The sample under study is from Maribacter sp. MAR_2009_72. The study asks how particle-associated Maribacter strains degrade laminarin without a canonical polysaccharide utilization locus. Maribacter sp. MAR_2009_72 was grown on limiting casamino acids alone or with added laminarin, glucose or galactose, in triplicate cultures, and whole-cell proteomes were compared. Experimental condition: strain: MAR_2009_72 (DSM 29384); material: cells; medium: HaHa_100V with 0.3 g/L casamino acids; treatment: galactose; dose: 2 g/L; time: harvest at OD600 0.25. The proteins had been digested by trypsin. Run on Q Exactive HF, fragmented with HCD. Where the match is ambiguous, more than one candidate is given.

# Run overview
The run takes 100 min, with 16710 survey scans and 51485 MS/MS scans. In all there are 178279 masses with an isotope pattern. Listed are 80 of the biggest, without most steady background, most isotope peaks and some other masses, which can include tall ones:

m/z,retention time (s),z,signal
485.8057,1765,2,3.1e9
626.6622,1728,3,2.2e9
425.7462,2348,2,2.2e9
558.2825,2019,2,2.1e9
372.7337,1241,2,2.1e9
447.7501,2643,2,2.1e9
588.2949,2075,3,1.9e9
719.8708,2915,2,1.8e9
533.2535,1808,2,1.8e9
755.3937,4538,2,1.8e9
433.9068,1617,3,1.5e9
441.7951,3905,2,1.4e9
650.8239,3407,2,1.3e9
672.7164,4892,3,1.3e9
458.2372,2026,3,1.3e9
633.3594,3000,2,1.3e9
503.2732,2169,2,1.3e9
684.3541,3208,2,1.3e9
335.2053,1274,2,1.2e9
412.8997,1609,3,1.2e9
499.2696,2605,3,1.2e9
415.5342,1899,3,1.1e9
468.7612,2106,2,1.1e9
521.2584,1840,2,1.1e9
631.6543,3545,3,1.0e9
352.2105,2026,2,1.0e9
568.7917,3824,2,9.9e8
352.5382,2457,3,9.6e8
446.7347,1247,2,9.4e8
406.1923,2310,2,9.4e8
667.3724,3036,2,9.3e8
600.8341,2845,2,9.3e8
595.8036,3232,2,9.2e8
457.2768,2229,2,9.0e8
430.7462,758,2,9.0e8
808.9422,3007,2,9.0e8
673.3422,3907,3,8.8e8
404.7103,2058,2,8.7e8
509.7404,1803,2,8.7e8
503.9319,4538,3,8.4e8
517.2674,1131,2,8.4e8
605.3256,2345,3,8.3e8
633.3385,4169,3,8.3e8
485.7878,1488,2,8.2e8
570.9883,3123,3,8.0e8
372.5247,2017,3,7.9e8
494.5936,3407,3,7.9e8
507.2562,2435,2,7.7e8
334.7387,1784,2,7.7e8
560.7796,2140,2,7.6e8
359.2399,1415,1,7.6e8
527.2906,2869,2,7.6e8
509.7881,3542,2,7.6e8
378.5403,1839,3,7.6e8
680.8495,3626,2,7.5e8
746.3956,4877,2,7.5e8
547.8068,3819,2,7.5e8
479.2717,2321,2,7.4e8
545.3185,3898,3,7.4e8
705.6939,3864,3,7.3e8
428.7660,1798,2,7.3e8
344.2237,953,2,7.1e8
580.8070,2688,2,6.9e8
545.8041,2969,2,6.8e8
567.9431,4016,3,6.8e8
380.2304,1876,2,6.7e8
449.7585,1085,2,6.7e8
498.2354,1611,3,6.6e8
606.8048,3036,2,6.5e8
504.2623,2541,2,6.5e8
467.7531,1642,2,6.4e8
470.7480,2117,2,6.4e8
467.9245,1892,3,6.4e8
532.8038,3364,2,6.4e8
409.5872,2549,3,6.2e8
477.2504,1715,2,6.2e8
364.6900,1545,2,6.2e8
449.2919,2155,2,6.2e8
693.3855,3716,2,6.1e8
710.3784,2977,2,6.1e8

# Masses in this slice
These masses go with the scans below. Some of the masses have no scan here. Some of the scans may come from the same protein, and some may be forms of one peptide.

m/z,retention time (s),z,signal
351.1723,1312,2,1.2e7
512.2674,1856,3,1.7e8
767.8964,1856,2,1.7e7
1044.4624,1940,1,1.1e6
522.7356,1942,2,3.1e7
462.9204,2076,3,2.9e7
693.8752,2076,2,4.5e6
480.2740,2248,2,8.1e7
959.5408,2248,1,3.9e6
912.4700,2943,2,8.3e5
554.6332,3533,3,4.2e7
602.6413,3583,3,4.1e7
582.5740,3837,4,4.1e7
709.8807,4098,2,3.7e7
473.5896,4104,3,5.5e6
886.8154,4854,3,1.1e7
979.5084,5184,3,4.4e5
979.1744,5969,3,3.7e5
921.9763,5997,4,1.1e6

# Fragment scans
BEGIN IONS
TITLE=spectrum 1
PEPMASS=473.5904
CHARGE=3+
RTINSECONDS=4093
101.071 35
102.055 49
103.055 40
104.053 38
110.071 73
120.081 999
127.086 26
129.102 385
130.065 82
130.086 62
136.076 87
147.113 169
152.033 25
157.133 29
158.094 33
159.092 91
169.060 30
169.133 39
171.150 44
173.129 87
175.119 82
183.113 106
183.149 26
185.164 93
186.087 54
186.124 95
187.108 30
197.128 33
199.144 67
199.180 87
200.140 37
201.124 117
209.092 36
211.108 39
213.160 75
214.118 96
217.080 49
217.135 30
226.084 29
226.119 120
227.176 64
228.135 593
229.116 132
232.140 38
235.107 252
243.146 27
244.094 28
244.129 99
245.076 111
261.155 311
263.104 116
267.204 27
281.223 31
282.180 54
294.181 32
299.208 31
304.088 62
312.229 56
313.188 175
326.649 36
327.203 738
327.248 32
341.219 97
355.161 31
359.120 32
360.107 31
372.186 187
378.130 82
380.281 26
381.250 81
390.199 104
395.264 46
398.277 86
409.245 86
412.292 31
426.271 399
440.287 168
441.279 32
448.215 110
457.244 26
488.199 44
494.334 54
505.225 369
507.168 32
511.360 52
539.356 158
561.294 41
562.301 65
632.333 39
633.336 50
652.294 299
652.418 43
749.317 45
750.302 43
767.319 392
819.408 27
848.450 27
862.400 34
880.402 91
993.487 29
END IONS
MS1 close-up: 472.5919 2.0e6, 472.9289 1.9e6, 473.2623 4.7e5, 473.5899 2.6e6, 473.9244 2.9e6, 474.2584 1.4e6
Fragment annotation: 147.113 y1, 261.155 y2, 390.199 y3, 505.225 y4, 652.294 y5, 326.649 y5++, 767.319 y6, 880.402 y7, 993.487 y8, 228.135 b2, 327.203 b3, 426.271 b4, 539.356 b5, 129.102 y1-H2O, 130.086 y1-NH3, 243.146 y2-H2O, 244.129 y2-NH3, 372.186 y3-H2O, 488.199 y4-NH3, 749.317 y6-H2O, 862.400 y7-H2O, 211.108 b2-NH3, 409.245 b4-NH3, 200.140 a2, 299.208 a3, 398.277 a4, 511.360 a5, 171.150 int(VV-CO), 185.164 int(VI-CO), 186.124 int(NV-CO), 199.144 int(VV), 199.180 int(IL-CO), 201.124 int(LD-CO), 213.160 int(VI), 214.118 int(NV), 217.080 int(DE-CO), 226.084 int(EN-H2O), 227.176 int(IL), 229.116 int(LD), 235.107 int(DF-CO), 244.094 int(EN), 245.076 int(DE), 263.104 int(DF), 312.229 int(VVI), 313.188 int(NVV), 359.120 int(DEN), 378.130 int(DFD), 507.168 int(DFDE), 102.055 immonium E, 120.081 immonium F
Peptide matches:
- LNVVILDFDENK | 99%
Protein: Small ribosomal subunit protein bS1 (SAMN05192540_0069, A0A1H4J1W1, Maribacter dokdonensis)

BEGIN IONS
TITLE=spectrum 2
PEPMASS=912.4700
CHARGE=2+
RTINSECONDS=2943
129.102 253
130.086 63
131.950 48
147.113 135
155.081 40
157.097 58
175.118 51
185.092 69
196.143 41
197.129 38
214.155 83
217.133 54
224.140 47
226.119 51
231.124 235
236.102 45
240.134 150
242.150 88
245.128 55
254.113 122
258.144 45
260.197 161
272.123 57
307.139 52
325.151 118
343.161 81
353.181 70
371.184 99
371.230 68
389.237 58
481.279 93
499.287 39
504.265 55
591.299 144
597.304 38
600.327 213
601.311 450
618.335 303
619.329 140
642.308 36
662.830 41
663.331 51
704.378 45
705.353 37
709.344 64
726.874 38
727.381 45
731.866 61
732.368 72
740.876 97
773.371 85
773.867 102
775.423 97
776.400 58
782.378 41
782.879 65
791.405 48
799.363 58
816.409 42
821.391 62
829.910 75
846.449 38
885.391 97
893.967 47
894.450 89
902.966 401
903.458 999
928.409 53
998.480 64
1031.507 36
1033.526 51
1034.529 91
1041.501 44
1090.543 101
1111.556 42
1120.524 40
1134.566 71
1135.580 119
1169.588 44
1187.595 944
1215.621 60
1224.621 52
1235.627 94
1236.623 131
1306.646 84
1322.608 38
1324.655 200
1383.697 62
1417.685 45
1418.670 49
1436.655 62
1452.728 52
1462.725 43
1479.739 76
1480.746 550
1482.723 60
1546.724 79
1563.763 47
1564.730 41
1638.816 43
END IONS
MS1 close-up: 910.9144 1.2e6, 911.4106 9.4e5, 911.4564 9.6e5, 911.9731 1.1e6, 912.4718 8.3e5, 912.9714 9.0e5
Fragment annotation: 147.113 y1, 260.197 y2, 389.237 y3, 504.265 y4, 591.299 y5, 704.378 y6, 775.423 y7, 1090.543 y9, 1187.595 y10, 1324.655 y11, 662.830 y11++, 1452.728 y12, 726.874 y12++, 791.405 y13++, 242.150 b2, 499.287 b4, 1563.763 b13, 782.378 b13++, 129.102 y1-H2O, 130.086 y1-NH3, 371.230 y3-H2O, 1169.588 y10-H2O, 1306.646 y11-H2O, 782.879 y13-NH3++, 224.140 b2-H2O, 353.181 b3-H2O, 481.279 b4-H2O, 618.335 b5-H2O, 619.329 b5-NH3, 1031.507 b8-NH3, 1215.621 b10-NH3, 1417.685 b12-NH3, 709.344 b12-NH3++, 1546.724 b13-NH3, 773.371 b13-H2O++, 773.867 b13-NH3++, 829.910 b14-H2O++, 214.155 a2, 902.966 p-H2O++, 903.458 p-NH3++, 240.134 int(EK-H2O), 258.144 int(EK), 597.304 int(PWEAL), 663.331 y11++ isotope, 727.381 y12++ isotope
Peptide matches:
- QLEKHPWEALSDEIK picked at isotope +1 | 99%
Protein: Small ribosomal subunit protein bS1 (SAMN05192540_0069, A0A1H4J1W1, Maribacter dokdonensis)

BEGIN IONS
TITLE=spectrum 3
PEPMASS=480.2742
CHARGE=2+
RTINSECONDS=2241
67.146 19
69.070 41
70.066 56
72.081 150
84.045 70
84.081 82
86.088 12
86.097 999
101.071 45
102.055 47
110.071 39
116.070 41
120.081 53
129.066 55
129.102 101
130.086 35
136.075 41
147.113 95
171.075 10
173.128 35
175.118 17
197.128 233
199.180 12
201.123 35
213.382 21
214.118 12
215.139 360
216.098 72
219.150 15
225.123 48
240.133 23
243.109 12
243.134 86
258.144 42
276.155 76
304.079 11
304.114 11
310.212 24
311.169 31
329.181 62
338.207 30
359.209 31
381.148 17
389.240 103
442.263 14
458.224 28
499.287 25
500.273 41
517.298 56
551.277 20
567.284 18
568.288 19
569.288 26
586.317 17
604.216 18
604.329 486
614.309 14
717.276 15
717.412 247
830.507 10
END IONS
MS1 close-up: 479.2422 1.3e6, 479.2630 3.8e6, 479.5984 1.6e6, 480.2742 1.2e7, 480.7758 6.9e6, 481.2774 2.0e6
Fragment annotation: 147.113 y1, 276.155 y2, 389.240 y3, 517.298 y4, 604.329 y5, 717.412 y6, 359.209 y6++, 243.134 b2, 129.102 y1-H2O, 130.086 y1-NH3, 258.144 y2-H2O, 499.287 y4-H2O, 500.273 y4-NH3, 586.317 y5-H2O, 225.123 b2-H2O, 338.207 b3-H2O, 102.055 a1, 215.139 a2, 173.128 int(IS-CO), 201.123 int(IS), 216.098 int(SQ), 311.169 int(ISQ-H2O), 329.181 int(ISQ), 442.263 int(IISQ), 458.224 int(SQLE), 84.045 immonium E-H2O, 84.081 immonium K-NH3, 86.097 immonium L/I, 101.071 immonium Q
Peptide matches:
- EIISQLEK | 99%
Protein: Small ribosomal subunit protein bS1 (SAMN05192540_0069, A0A1H4J1W1, Maribacter dokdonensis)

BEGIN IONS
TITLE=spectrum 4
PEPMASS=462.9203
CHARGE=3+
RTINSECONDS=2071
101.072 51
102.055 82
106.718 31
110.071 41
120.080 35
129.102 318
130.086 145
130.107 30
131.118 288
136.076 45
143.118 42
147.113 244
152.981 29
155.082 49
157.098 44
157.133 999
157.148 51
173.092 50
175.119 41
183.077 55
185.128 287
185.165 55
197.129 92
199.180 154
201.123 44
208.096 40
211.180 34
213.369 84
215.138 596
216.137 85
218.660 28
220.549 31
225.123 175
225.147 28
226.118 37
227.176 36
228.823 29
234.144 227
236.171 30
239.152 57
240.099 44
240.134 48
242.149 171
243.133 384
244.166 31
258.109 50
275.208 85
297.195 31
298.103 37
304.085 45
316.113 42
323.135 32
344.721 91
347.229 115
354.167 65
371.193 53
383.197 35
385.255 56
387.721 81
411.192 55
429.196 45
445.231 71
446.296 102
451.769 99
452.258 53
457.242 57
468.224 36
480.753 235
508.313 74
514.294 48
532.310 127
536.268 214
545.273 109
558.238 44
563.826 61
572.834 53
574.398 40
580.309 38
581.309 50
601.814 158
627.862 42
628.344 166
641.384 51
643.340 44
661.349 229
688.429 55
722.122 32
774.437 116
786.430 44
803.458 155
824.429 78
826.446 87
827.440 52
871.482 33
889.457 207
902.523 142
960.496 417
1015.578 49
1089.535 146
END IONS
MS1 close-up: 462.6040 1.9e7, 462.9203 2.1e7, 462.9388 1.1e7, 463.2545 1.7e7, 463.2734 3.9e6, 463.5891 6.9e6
Fragment annotation: 147.113 y1, 275.208 y2, 532.310 y4, 661.349 y5, 774.437 y6, 387.721 y6++, 889.457 y7, 445.231 y7++, 960.496 y8, 480.753 y8++, 1089.535 y9, 545.273 y9++, 601.814 y10++, 185.128 b2, 129.102 y1-H2O, 130.086 y1-NH3, 385.255 y3-H2O, 514.294 y4-H2O, 643.340 y5-H2O, 536.268 y9-H2O++, 157.133 a2, 457.242 p-NH3+++, 298.103 int(EAD-H2O), 316.113 int(EAD), 429.196 int(IEAD), 101.072 immonium Q, 102.055 immonium E, 130.107 y1-H2O isotope
Peptide matches:
- ALIEADIEEQKK | 99%
Protein: Small ribosomal subunit protein bS1 (SAMN05192540_0069, A0A1H4J1W1, Maribacter dokdonensis)
Likely co-fragmented peptide: LQELVDNKVISK [z=3] - 234.144 y2, 242.149 b2, 347.229 y3, 371.193 b3, 446.296 y4, 688.429 y6, 803.458 y7, 902.523 y8

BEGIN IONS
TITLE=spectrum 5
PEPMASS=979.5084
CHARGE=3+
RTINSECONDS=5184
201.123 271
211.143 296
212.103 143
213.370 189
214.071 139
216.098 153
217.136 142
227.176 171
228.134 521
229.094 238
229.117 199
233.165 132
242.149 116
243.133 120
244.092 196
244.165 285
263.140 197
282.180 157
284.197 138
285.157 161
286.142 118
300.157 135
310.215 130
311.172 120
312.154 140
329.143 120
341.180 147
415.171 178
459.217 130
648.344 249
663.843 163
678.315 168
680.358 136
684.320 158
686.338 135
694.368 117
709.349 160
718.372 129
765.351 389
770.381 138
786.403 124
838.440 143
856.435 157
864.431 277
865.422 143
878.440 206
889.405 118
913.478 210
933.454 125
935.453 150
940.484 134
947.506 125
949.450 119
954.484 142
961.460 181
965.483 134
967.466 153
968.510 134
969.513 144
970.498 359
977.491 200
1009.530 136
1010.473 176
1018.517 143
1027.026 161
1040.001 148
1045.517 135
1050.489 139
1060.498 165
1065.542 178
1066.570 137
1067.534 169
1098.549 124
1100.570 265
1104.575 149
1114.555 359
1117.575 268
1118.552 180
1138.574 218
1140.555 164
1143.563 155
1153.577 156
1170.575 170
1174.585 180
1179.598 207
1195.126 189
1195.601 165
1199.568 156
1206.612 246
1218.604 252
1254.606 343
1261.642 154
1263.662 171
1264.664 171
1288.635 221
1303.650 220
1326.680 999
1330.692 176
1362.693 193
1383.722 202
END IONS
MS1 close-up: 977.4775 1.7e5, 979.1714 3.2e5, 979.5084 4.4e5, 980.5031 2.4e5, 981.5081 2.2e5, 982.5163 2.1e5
Fragment annotation: 648.344 y5, 864.431 y7, 977.491 y8, 1114.555 y9, 1383.722 y12, 856.435 y16++, 970.498 y18++, 1027.026 y19++, 1100.570 y20++, 1303.650 y24++, 228.134 b2, 1195.601 y10-H2O, 1018.517 y19-NH3++, 311.172 b3-H2O, 312.154 b3-NH3, 865.422 b8-NH3, 1206.612 b11-NH3, 329.143 int(GGVD)
Peptide matches:
- NITSYGVFIDLGGVDGLVHITDLSWSR picked at isotope +2 | 90%
Protein: Small ribosomal subunit protein bS1 (SAMN05192540_0069, A0A1H4J1W1, Maribacter dokdonensis)

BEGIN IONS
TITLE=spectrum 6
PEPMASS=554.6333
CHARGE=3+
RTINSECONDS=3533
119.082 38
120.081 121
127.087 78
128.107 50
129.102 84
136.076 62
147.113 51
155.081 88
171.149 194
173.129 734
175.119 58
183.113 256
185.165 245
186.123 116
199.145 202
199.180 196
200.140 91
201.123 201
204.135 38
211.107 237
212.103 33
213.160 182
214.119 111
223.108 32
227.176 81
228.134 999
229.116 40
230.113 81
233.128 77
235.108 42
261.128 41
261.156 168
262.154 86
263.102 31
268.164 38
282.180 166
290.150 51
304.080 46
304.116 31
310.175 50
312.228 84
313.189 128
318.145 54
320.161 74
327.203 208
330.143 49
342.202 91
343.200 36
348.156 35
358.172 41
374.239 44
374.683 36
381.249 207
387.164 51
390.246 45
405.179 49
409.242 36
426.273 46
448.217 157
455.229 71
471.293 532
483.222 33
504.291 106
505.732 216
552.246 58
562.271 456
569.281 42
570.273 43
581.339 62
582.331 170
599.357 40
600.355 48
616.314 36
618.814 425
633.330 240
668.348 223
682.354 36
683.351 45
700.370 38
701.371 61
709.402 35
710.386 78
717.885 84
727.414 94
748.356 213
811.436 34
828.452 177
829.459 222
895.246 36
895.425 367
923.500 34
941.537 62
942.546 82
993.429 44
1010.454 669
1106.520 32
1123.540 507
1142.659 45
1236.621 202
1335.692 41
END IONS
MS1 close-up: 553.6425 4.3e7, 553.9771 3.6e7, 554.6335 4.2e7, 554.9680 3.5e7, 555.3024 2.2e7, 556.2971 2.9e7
Against scan 1, the neutral mass is about 243.13 Da heavier. Shared peaks include scan 1's b2, b3 and b4. Moved by the same mass: that scan's y1 to 390.246 (y3 here), y2 to 504.291 (y4 here), y3 to 633.330 (y5 here), y4 to 748.356 (y6 here), y5 to 895.425 (y7 here).
Fragment annotation: 175.119 y1, 262.154 y2, 390.246 y3, 504.291 y4, 633.330 y5, 748.356 y6, 374.683 y6++, 895.425 y7, 448.217 y7++, 1010.454 y8, 505.732 y8++, 1123.540 y9, 562.271 y9++, 1236.621 y10, 618.814 y10++, 1335.692 y11, 668.348 y11++, 717.885 y12++, 228.134 b2, 327.203 b3, 426.273 b4, 993.429 y8-NH3, 1106.520 y9-NH3, 211.107 b2-NH3, 310.175 b3-NH3, 409.242 b4-NH3, 200.140 a2, 171.149 int(VV-CO), 185.165 int(VI-CO), 186.123 int(NV-CO), 199.145 int(VV), 199.180 int(IL-CO), 213.160 int(VI), 214.119 int(NV), 227.176 int(IL), 229.116 int(LD), 235.108 int(DF-CO), 263.102 int(DF), 312.228 int(VVI), 313.189 int(NVV), 342.202 int(ILD), 120.081 immonium F
Peptide matches:
- LNVVILDFDENKSR | 99%
Protein: Small ribosomal subunit protein bS1 (SAMN05192540_0069, A0A1H4J1W1, Maribacter dokdonensis)
Likely co-fragmented peptide: SIGPYSLITQQPLGGK [z=3] - 147.113 y1, 201.123 b2, 204.135 y2, 261.156 y3, 374.239 y4, 471.293 y5, 727.414 y7, 828.452 y8, 941.537 y9

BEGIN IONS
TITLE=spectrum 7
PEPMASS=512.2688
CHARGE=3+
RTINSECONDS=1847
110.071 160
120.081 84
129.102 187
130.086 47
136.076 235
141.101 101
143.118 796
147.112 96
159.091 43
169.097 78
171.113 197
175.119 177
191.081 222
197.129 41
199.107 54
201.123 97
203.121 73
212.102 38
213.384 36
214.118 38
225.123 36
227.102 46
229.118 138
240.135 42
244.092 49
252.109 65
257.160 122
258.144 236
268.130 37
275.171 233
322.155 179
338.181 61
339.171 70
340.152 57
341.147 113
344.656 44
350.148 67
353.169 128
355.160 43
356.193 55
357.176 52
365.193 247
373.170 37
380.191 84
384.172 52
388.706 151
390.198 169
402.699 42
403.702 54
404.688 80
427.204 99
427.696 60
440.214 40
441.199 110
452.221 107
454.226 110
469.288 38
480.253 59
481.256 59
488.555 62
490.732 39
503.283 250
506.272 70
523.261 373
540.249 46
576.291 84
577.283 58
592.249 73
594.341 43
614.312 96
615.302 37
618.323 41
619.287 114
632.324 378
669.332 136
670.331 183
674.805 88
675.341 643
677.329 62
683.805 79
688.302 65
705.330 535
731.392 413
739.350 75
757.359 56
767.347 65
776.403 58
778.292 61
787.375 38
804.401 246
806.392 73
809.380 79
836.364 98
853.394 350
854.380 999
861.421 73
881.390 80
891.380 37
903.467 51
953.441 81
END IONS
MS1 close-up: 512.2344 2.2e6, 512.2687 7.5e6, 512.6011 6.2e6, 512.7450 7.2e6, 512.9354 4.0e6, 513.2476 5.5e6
Fragment annotation: 147.112 y1, 275.171 y2, 390.198 y3, 503.283 y4, 632.324 y5, 731.392 y6, 480.253 y8++, 365.193 b3, 576.291 b5, 705.330 b6, 353.169 b6++, 804.401 b7, 402.699 b7++, 903.467 b8, 129.102 y1-H2O, 130.086 y1-NH3, 257.160 y2-H2O, 258.144 y2-NH3, 373.170 y3-NH3, 614.312 y5-H2O, 615.302 y5-NH3, 688.302 b6-NH3, 344.656 b6-NH3++, 787.375 b7-NH3, 776.403 a7, 341.147 int(PNE), 357.176 int(LDQ), 440.214 int(PNEV), 110.071 immonium H
Peptide matches:
- INHPNEVVELDQK | 99%
Protein: Small ribosomal subunit protein bS1 (SAMN05192540_0069, A0A1H4J1W1, Maribacter dokdonensis)

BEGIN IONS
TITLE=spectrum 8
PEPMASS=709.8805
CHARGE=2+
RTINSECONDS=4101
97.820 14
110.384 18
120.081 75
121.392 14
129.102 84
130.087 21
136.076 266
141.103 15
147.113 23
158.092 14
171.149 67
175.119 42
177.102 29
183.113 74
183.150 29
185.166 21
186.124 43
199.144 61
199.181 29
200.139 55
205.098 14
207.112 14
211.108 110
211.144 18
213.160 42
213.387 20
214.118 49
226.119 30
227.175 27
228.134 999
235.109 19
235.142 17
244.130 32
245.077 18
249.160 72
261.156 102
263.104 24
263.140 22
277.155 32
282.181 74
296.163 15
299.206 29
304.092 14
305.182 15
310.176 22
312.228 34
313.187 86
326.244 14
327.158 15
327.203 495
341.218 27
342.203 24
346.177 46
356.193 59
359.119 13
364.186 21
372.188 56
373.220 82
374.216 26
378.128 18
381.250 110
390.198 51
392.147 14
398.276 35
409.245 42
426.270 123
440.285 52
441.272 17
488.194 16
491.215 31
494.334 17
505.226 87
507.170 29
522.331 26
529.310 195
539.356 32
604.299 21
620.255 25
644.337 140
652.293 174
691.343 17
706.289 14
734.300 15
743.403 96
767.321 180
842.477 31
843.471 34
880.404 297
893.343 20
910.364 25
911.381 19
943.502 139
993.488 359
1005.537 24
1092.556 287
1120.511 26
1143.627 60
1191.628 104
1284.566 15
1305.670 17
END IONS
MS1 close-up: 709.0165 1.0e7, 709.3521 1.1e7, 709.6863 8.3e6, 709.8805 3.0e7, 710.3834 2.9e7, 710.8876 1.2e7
Same neutral mass as scan 1, in a different charge state and at about the same time. The peaks in common include that scan's y1, y2, y3, y4, y5, y6, y7 and y8.
Fragment annotation: 147.113 y1, 261.156 y2, 390.198 y3, 505.226 y4, 652.293 y5, 767.321 y6, 880.404 y7, 993.488 y8, 1092.556 y9, 1191.628 y10, 1305.670 y11, 228.134 b2, 327.203 b3, 426.270 b4, 539.356 b5, 129.102 y1-H2O, 130.087 y1-NH3, 244.130 y2-NH3, 372.188 y3-H2O, 488.194 y4-NH3, 644.337 y11-H2O++, 211.108 b2-NH3, 310.176 b3-NH3, 409.245 b4-NH3, 522.331 b5-NH3, 200.139 a2, 299.206 a3, 398.276 a4, 171.149 int(VV-CO), 185.166 int(VI-CO), 186.124 int(NV-CO), 199.144 int(VV), 199.181 int(IL-CO), 213.160 int(VI), 214.118 int(NV), 227.175 int(IL), 235.109 int(DF-CO), 245.077 int(DE), 263.104 int(DF), 312.228 int(VVI), 313.187 int(NVV), 326.244 int(VIL), 342.203 int(ILD), 359.119 int(DEN), 378.128 int(DFD), 392.147 int(FDE), 441.272 int(VILD), 491.215 int(LDFD), 507.170 int(DFDE), 120.081 immonium F
Peptide matches:
- LNVVILDFDENK | 99%
Protein: Small ribosomal subunit protein bS1 (SAMN05192540_0069, A0A1H4J1W1, Maribacter dokdonensis)

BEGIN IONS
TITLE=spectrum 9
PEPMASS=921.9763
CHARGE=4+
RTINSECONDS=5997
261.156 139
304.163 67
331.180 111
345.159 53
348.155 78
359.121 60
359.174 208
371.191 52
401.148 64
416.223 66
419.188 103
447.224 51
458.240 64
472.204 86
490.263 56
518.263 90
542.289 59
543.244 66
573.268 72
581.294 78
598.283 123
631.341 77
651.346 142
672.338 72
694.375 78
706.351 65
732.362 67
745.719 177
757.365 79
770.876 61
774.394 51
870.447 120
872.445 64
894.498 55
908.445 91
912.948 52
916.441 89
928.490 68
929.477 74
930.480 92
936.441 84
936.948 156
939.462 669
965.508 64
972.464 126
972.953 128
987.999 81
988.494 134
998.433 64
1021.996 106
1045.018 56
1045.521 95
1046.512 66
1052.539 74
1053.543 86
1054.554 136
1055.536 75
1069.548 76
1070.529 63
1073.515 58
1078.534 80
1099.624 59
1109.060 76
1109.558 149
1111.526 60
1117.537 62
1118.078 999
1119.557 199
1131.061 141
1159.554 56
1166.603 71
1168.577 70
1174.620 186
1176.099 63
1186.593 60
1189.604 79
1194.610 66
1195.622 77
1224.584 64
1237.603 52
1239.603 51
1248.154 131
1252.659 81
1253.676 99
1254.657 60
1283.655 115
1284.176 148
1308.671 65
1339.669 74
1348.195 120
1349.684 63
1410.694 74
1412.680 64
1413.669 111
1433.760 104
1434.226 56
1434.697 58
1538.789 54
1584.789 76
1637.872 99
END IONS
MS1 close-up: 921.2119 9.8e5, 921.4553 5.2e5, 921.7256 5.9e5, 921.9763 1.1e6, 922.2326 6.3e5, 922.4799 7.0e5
Fragment annotation: 261.156 y2, 651.346 y5, 1410.694 y11, 1538.789 y12, 1637.872 y13, 1069.548 y18++, 1118.078 y19++, 745.719 y19+++, 1174.620 y20++, 1248.154 y21++, 1283.655 y22++, 1348.195 y23++, 359.174 b4, 458.240 b5, 573.268 b6, 672.338 b7, 1189.604 b12, 1054.554 b29+++, 1109.060 y19-H2O++, 1109.558 y19-NH3++, 1339.669 y23-NH3++, 331.180 a4, 304.163 int(VFG), 348.155 int(EAF), 371.191 int(GIEA), 447.224 int(FGIE), 598.283 int(PGSQID)
Peptide matches:
- GGMIVDVFGIEAFLPGSQIDVKPIRDYDQYVNK picked at isotope +1 | 99%
Protein: Small ribosomal subunit protein bS1 (SAMN05192540_0069, A0A1H4J1W1, Maribacter dokdonensis)

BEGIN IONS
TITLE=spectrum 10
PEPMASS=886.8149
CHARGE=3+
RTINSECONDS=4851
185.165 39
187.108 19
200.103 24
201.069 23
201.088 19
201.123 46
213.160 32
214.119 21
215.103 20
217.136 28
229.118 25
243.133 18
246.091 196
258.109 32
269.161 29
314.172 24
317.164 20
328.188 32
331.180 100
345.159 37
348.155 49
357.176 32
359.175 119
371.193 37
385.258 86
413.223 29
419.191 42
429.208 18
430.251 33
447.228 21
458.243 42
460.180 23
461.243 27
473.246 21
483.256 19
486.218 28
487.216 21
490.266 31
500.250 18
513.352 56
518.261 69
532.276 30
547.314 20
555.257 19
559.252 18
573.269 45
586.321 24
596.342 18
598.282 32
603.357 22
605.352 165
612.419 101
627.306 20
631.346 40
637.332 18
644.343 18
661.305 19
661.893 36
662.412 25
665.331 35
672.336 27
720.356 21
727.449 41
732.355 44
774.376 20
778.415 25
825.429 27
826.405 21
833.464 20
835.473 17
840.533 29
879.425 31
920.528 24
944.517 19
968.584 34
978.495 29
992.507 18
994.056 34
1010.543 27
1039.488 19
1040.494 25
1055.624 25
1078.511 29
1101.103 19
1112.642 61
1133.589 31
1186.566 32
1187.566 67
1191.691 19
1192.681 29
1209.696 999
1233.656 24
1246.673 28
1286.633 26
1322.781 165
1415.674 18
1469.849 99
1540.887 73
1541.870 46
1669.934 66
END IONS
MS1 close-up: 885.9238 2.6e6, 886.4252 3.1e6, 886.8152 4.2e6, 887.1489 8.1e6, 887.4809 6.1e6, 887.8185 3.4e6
Fragment annotation: 385.258 y3, 513.352 y4, 612.419 y5, 727.449 y6, 840.533 y7, 968.584 y8, 1055.624 y9, 1112.642 y10, 1209.696 y11, 605.352 y11++, 1322.781 y12, 661.893 y12++, 1469.849 y13, 1540.887 y14, 1669.934 y15, 835.473 y15++, 920.528 y17++, 994.056 y18++, 1101.103 y20++, 246.091 b3, 359.175 b4, 458.243 b5, 573.269 b6, 672.336 b7, 1191.691 y11-H2O, 1192.681 y11-NH3, 596.342 y11-H2O++, 555.257 b6-H2O, 1233.656 b24-H2O++, 331.180 a4, 430.251 a5, 644.343 a7, 185.165 int(IV-CO), 187.108 int(VD-CO), 201.088 int(EA), 213.160 int(IV), 215.103 int(VD), 243.133 int(IE), 314.172 int(VDV), 328.188 int(IVD), 348.155 int(EAF), 371.193 int(GIEA), 419.191 int(DVFG), 461.243 int(VDVF), 483.256 int(PGSQI), 598.282 int(PGSQID)
Peptide matches:
- GGMIVDVFGIEAFLPGSQIDVKPIR | 99%
Protein: Small ribosomal subunit protein bS1 (SAMN05192540_0069, A0A1H4J1W1, Maribacter dokdonensis)
Likely co-fragmented peptide: DLQEVFDVYDAVTEK [z=2] - 229.118 b2, 357.176 b3, 486.218 b4, 732.355 b6, 1186.566 y10

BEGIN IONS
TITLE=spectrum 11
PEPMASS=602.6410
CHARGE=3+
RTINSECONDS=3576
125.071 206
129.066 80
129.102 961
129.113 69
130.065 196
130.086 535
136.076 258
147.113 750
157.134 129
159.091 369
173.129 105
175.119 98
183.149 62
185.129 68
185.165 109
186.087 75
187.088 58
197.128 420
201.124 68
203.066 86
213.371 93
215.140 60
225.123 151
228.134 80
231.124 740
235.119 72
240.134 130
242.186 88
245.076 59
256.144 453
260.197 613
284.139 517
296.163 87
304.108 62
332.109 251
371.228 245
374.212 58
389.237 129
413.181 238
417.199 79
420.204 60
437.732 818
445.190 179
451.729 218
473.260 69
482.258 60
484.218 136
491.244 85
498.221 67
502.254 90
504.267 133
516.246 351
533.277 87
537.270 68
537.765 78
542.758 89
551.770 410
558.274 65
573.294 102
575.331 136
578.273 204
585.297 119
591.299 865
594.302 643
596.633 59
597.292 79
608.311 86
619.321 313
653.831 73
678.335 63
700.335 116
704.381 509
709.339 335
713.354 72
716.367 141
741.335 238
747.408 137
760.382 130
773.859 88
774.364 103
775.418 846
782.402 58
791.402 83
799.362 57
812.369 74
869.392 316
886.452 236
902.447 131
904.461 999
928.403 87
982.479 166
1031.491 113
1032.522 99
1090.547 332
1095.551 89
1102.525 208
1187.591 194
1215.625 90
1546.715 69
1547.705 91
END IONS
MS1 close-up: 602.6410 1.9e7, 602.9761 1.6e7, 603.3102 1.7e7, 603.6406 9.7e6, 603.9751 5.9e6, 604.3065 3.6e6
Fragment annotation: 147.113 y1, 260.197 y2, 389.237 y3, 504.267 y4, 591.299 y5, 704.381 y6, 775.418 y7, 904.461 y8, 1090.547 y9, 1187.591 y10, 594.302 y10++, 791.402 y13++, 225.123 b2, 482.258 b4, 619.321 b5, 716.367 b6, 902.447 b7, 451.729 b7++, 1031.491 b8, 516.246 b8++, 1102.525 b9, 551.770 b9++, 1215.625 b10, 608.311 b10++, 709.339 b12++, 1546.715 b13, 773.859 b13++, 129.102 y1-H2O, 130.086 y1-NH3, 242.186 y2-H2O, 371.228 y3-H2O, 573.294 y5-H2O, 886.452 y8-H2O, 537.270 y9-NH3++, 585.297 y10-H2O++, 653.831 y11-H2O++, 782.402 y13-H2O++, 542.758 b9-H2O++, 700.335 b12-H2O++, 197.128 a2, 596.633 p-H2O+++, 157.134 int(AL-CO), 173.129 int(LS-CO), 185.129 int(AL), 201.124 int(LS), 203.066 int(SD), 235.119 int(HP), 245.076 int(DE), 256.144 int(PW-CO), 284.139 int(PW), 332.109 int(SDE), 413.181 int(PWE), 445.190 int(LSDE), 484.218 int(PWEA), 159.091 immonium W, 774.364 b13++ isotope
Peptide matches:
- [Gln->pyro-Glu]-QLEKHPWEALSDEIK | 99%
Protein: Small ribosomal subunit protein bS1 (SAMN05192540_0069, A0A1H4J1W1, Maribacter dokdonensis)
Likely co-fragmented peptide: GQTGQQLLLGAYSAMNR [z=3] - 175.119 y1, 186.087 b2, 420.204 y3, 578.273 y5, 713.354 b7, 741.335 y6, 812.369 y7, 869.392 y8, 982.479 y9

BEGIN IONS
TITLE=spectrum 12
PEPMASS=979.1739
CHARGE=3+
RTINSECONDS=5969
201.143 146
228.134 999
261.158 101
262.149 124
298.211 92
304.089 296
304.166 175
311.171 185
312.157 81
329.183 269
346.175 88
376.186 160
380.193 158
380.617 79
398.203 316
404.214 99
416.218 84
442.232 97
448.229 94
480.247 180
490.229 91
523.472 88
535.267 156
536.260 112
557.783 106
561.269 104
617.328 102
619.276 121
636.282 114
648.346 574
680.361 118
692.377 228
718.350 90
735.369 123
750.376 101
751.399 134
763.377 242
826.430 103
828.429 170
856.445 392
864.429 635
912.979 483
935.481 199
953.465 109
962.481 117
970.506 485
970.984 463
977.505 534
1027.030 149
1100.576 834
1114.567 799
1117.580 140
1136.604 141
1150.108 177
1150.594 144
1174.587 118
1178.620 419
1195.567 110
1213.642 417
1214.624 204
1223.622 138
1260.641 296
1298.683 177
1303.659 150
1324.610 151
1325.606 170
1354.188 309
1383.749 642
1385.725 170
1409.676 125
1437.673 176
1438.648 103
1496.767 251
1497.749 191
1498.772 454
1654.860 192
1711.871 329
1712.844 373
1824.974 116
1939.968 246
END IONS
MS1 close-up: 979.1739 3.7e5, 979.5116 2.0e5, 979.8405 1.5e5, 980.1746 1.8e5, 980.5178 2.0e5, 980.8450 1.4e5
Fragment annotation: 262.149 y2, 448.229 y3, 535.267 y4, 648.346 y5, 763.377 y6, 864.429 y7, 977.505 y8, 1114.567 y9, 557.783 y9++, 1213.642 y10, 1383.749 y12, 692.377 y12++, 1498.772 y13, 1654.860 y15, 1711.871 y16, 856.445 y16++, 1824.974 y17, 912.979 y17++, 1939.968 y18, 970.506 y18++, 1027.030 y19++, 1100.576 y20++, 1150.108 y21++, 1178.620 y22++, 1303.659 y24++, 1354.188 y25++, 228.134 b2, 329.183 b3, 416.218 b4, 735.369 b7, 1223.622 b11, 480.247 y8-H2O++, 311.171 b3-H2O, 312.157 b3-NH3, 398.203 b4-H2O, 561.269 b5-H2O, 619.276 b6-NH3, 718.350 b7-NH3, 970.984 b19-NH3++, 261.158 int(FI), 304.166 int(GVF), 376.186 int(FID)
Peptide matches:
- NITSYGVFIDLGGVDGLVHITDLSWSR picked at isotope +1 | 99%
Protein: Small ribosomal subunit protein bS1 (SAMN05192540_0069, A0A1H4J1W1, Maribacter dokdonensis)

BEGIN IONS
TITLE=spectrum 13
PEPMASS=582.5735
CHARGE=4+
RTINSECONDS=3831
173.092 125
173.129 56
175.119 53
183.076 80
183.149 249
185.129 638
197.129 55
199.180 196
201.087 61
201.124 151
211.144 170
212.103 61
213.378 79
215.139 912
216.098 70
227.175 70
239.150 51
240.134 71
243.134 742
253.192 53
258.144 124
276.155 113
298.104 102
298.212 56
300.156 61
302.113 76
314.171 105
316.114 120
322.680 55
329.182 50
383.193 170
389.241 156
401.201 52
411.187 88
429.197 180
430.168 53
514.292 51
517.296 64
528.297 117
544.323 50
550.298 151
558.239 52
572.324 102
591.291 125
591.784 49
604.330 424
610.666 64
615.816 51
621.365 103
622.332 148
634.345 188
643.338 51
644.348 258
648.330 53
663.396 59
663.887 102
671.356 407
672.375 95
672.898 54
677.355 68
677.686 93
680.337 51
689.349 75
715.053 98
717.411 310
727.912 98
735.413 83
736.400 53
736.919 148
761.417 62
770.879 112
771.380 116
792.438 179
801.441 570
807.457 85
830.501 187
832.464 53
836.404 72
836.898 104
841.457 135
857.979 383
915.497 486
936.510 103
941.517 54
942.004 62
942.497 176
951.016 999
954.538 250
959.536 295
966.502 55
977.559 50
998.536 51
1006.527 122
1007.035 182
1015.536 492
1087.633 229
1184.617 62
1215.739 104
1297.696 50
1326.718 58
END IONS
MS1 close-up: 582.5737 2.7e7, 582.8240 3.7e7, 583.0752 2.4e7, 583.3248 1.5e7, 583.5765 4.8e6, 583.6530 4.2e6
Compared with scan 4, this peptide measures about 940.53 Da heavier. Shared peaks include that scan's b2. Shifted by that mass, divided by the ion's charge: that scan's y1 to 1087.633 (y9 here), y2 to 1215.739 (y10 here), y6++ to 857.979 (y14++ here), y7++ to 915.497 (y15++ here), y8++ to 951.016 (y16++ here).
Fragment annotation: 276.155 y2, 389.241 y3, 517.296 y4, 604.330 y5, 717.411 y6, 830.501 y7, 959.536 y8, 1087.633 y9, 544.323 y9++, 1215.739 y10, 736.919 y12++, 801.441 y13++, 857.979 y14++, 572.324 y14+++, 915.497 y15++, 610.666 y15+++, 951.016 y16++, 634.345 y16+++, 1015.536 y17++, 677.355 y17+++, 715.053 y18+++, 185.129 b2, 298.212 b3, 258.144 y2-H2O, 663.396 y11-H2O++, 663.887 y11-NH3++, 727.912 y12-H2O++, 792.438 y13-H2O++, 942.004 y16-H2O++, 1006.527 y17-H2O++, 173.092 int(EA-CO), 173.129 int(IS-CO), 183.076 int(EA-H2O), 199.180 int(LI-CO), 201.087 int(EA), 201.124 int(IS), 215.139 int(IE-CO), 216.098 int(SQ), 227.175 int(LI), 243.134 int(IE), 298.104 int(EAD-H2O), 300.156 int(ADI), 314.171 int(IEA), 316.114 int(EAD), 329.182 int(ISQ), 429.197 int(IEAD), 677.686 y17+++ isotope, 1007.035 y17-H2O++ isotope
Peptide matches:
- ALIEADIEEQKKEIISQLEK | 99%
Protein: Small ribosomal subunit protein bS1 (SAMN05192540_0069, A0A1H4J1W1, Maribacter dokdonensis)

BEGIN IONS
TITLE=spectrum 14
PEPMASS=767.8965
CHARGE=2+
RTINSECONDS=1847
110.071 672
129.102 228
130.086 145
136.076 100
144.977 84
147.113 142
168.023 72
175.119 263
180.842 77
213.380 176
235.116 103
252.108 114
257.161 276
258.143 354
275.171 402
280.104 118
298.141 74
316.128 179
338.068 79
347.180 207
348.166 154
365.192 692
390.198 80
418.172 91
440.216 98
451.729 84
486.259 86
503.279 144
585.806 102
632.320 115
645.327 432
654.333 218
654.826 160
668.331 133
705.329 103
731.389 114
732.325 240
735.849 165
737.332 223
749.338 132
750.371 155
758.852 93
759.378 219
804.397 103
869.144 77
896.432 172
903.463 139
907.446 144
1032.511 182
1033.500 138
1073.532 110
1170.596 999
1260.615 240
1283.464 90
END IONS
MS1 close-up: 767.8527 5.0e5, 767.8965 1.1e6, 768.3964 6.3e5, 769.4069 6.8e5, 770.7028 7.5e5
The same neutral mass as scan 7, in a different charge state and at about the same time. The peaks in common include scan 7's b7, b8, y1, y2, y3, y4, y5 and y6.
Fragment annotation: 147.113 y1, 275.171 y2, 390.198 y3, 503.279 y4, 632.320 y5, 731.389 y6, 1073.532 y9, 1170.596 y10, 585.806 y10++, 654.333 y11++, 365.192 b3, 705.329 b6, 804.397 b7, 903.463 b8, 1032.511 b9, 1260.615 b11, 129.102 y1-H2O, 130.086 y1-NH3, 257.161 y2-H2O, 258.143 y2-NH3, 486.259 y4-NH3, 645.327 y11-H2O++, 347.180 b3-H2O, 348.166 b3-NH3, 759.378 p-NH3++, 235.116 int(HP), 252.108 int(NH), 110.071 immonium H
Peptide matches:
- INHPNEVVELDQK | 99%
Protein: Small ribosomal subunit protein bS1 (SAMN05192540_0069, A0A1H4J1W1, Maribacter dokdonensis)

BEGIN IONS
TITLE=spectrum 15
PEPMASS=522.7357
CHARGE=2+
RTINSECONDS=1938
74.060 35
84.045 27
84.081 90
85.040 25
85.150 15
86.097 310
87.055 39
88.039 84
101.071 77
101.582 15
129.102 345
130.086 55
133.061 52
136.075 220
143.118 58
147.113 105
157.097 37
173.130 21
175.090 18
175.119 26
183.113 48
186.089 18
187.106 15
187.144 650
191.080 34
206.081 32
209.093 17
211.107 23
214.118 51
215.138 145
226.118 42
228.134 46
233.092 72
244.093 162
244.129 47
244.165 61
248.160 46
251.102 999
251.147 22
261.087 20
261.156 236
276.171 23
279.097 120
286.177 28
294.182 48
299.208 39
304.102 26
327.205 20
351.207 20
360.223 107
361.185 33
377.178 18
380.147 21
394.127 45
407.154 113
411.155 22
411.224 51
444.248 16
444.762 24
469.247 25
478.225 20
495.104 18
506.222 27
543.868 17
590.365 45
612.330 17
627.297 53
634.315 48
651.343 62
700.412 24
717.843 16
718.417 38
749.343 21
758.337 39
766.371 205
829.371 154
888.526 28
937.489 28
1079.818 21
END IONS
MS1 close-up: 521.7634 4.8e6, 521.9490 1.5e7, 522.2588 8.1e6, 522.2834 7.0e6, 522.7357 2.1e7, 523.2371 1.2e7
Fragment annotation: 147.113 y1, 261.156 y2, 360.223 y3, 651.343 y5, 766.371 y6, 279.097 b2, 394.127 b3, 129.102 y1-H2O, 130.086 y1-NH3, 244.129 y2-NH3, 634.315 y5-NH3, 749.343 y6-NH3, 261.087 b2-H2O, 88.039 a1, 251.102 a2, 377.178 int(YVN), 407.154 int(YDQ), 506.222 int(DQYV), 84.045 immonium Q-NH3, 84.081 immonium K-NH3, 87.055 immonium N, 101.071 immonium Q, 136.075 immonium Y
Peptide matches:
- DYDQYVNK | 98%
Protein: Small ribosomal subunit protein bS1 (SAMN05192540_0069, A0A1H4J1W1, Maribacter dokdonensis)

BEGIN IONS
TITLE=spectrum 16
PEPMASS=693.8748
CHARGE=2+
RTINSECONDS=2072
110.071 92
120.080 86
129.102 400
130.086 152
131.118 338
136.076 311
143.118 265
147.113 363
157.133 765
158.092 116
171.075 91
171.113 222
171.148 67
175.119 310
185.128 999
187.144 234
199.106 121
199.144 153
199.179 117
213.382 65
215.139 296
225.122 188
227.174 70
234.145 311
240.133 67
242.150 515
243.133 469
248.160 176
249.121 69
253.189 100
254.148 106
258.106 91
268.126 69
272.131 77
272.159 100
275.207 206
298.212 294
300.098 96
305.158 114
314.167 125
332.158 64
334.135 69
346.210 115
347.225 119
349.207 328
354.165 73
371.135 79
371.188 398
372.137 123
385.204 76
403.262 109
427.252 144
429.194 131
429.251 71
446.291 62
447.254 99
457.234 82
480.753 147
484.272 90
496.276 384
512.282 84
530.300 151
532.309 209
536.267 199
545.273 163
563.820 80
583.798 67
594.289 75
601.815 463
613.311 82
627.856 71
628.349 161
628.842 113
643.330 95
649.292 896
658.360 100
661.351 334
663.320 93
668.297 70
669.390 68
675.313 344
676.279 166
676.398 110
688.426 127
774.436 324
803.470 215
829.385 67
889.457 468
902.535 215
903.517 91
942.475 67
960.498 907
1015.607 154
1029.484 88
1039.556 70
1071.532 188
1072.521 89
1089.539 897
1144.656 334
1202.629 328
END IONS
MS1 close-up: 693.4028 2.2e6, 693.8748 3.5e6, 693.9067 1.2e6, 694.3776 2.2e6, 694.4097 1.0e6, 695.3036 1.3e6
The same neutral mass as scan 4, in a different charge state and at about the same time. The peaks in common include that scan's y5, y6, y7, y8, y8++, y9, y9++ and y10++.
Fragment annotation: 147.113 y1, 275.207 y2, 403.262 y3, 532.309 y4, 661.351 y5, 774.436 y6, 889.457 y7, 960.498 y8, 480.753 y8++, 1089.539 y9, 545.273 y9++, 1202.629 y10, 601.815 y10++, 658.360 y11++, 185.128 b2, 298.212 b3, 427.252 b4, 613.311 b6, 129.102 y1-H2O, 130.086 y1-NH3, 942.475 y8-H2O, 1071.532 y9-H2O, 1072.521 y9-NH3, 536.267 y9-H2O++, 157.133 a2, 429.194 int(IEAD)
Peptide matches:
- ALIEADIEEQKK | 99%
Protein: Small ribosomal subunit protein bS1 (SAMN05192540_0069, A0A1H4J1W1, Maribacter dokdonensis)

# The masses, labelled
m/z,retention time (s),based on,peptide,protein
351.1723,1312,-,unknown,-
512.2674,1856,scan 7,INHPNEVVELDQK,Small ribosomal subunit protein bS1 (A0A1H4J1W1)
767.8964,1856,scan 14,INHPNEVVELDQK,Small ribosomal subunit protein bS1 (A0A1H4J1W1)
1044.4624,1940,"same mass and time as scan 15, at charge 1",DYDQYVNK,Small ribosomal subunit protein bS1 (A0A1H4J1W1)
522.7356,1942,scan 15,DYDQYVNK,Small ribosomal subunit protein bS1 (A0A1H4J1W1)
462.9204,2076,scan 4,ALIEADIEEQKK,Small ribosomal subunit protein bS1 (A0A1H4J1W1)
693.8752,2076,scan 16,ALIEADIEEQKK,Small ribosomal subunit protein bS1 (A0A1H4J1W1)
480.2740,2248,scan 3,EIISQLEK,Small ribosomal subunit protein bS1 (A0A1H4J1W1)
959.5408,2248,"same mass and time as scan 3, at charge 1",EIISQLEK,Small ribosomal subunit protein bS1 (A0A1H4J1W1)
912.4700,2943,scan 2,QLEKHPWEALSDEIK picked at isotope +1,Small ribosomal subunit protein bS1 (A0A1H4J1W1)
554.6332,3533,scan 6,LNVVILDFDENKSR,Small ribosomal subunit protein bS1 (A0A1H4J1W1)
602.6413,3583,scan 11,[Gln->pyro-Glu]-QLEKHPWEALSDEIK,Small ribosomal subunit protein bS1 (A0A1H4J1W1)
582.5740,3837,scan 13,ALIEADIEEQKKEIISQLEK,Small ribosomal subunit protein bS1 (A0A1H4J1W1)
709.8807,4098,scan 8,LNVVILDFDENK,Small ribosomal subunit protein bS1 (A0A1H4J1W1)
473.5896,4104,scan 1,LNVVILDFDENK,Small ribosomal subunit protein bS1 (A0A1H4J1W1)
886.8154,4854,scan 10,GGMIVDVFGIEAFLPGSQIDVKPIR,Small ribosomal subunit protein bS1 (A0A1H4J1W1)
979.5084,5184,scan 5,NITSYGVFIDLGGVDGLVHITDLSWSR picked at isotope +2,Small ribosomal subunit protein bS1 (A0A1H4J1W1)
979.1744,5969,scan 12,NITSYGVFIDLGGVDGLVHITDLSWSR picked at isotope +1,Small ribosomal subunit protein bS1 (A0A1H4J1W1)
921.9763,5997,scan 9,GGMIVDVFGIEAFLPGSQIDVKPIRDYDQYVNK picked at isotope +1,Small ribosomal subunit protein bS1 (A0A1H4J1W1)

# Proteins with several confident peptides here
- Scans 1, 2, 3, 4, 5, 6, 7, 8, 9, 10, 11, 12, 13, 14, 15 and 16: 11 peptides of Small ribosomal subunit protein bS1 (SAMN05192540_0069, A0A1H4J1W1, Maribacter dokdonensis). These scans cover residues 163-195, 217-236, 246-299 and 306-320 of its 611 residues.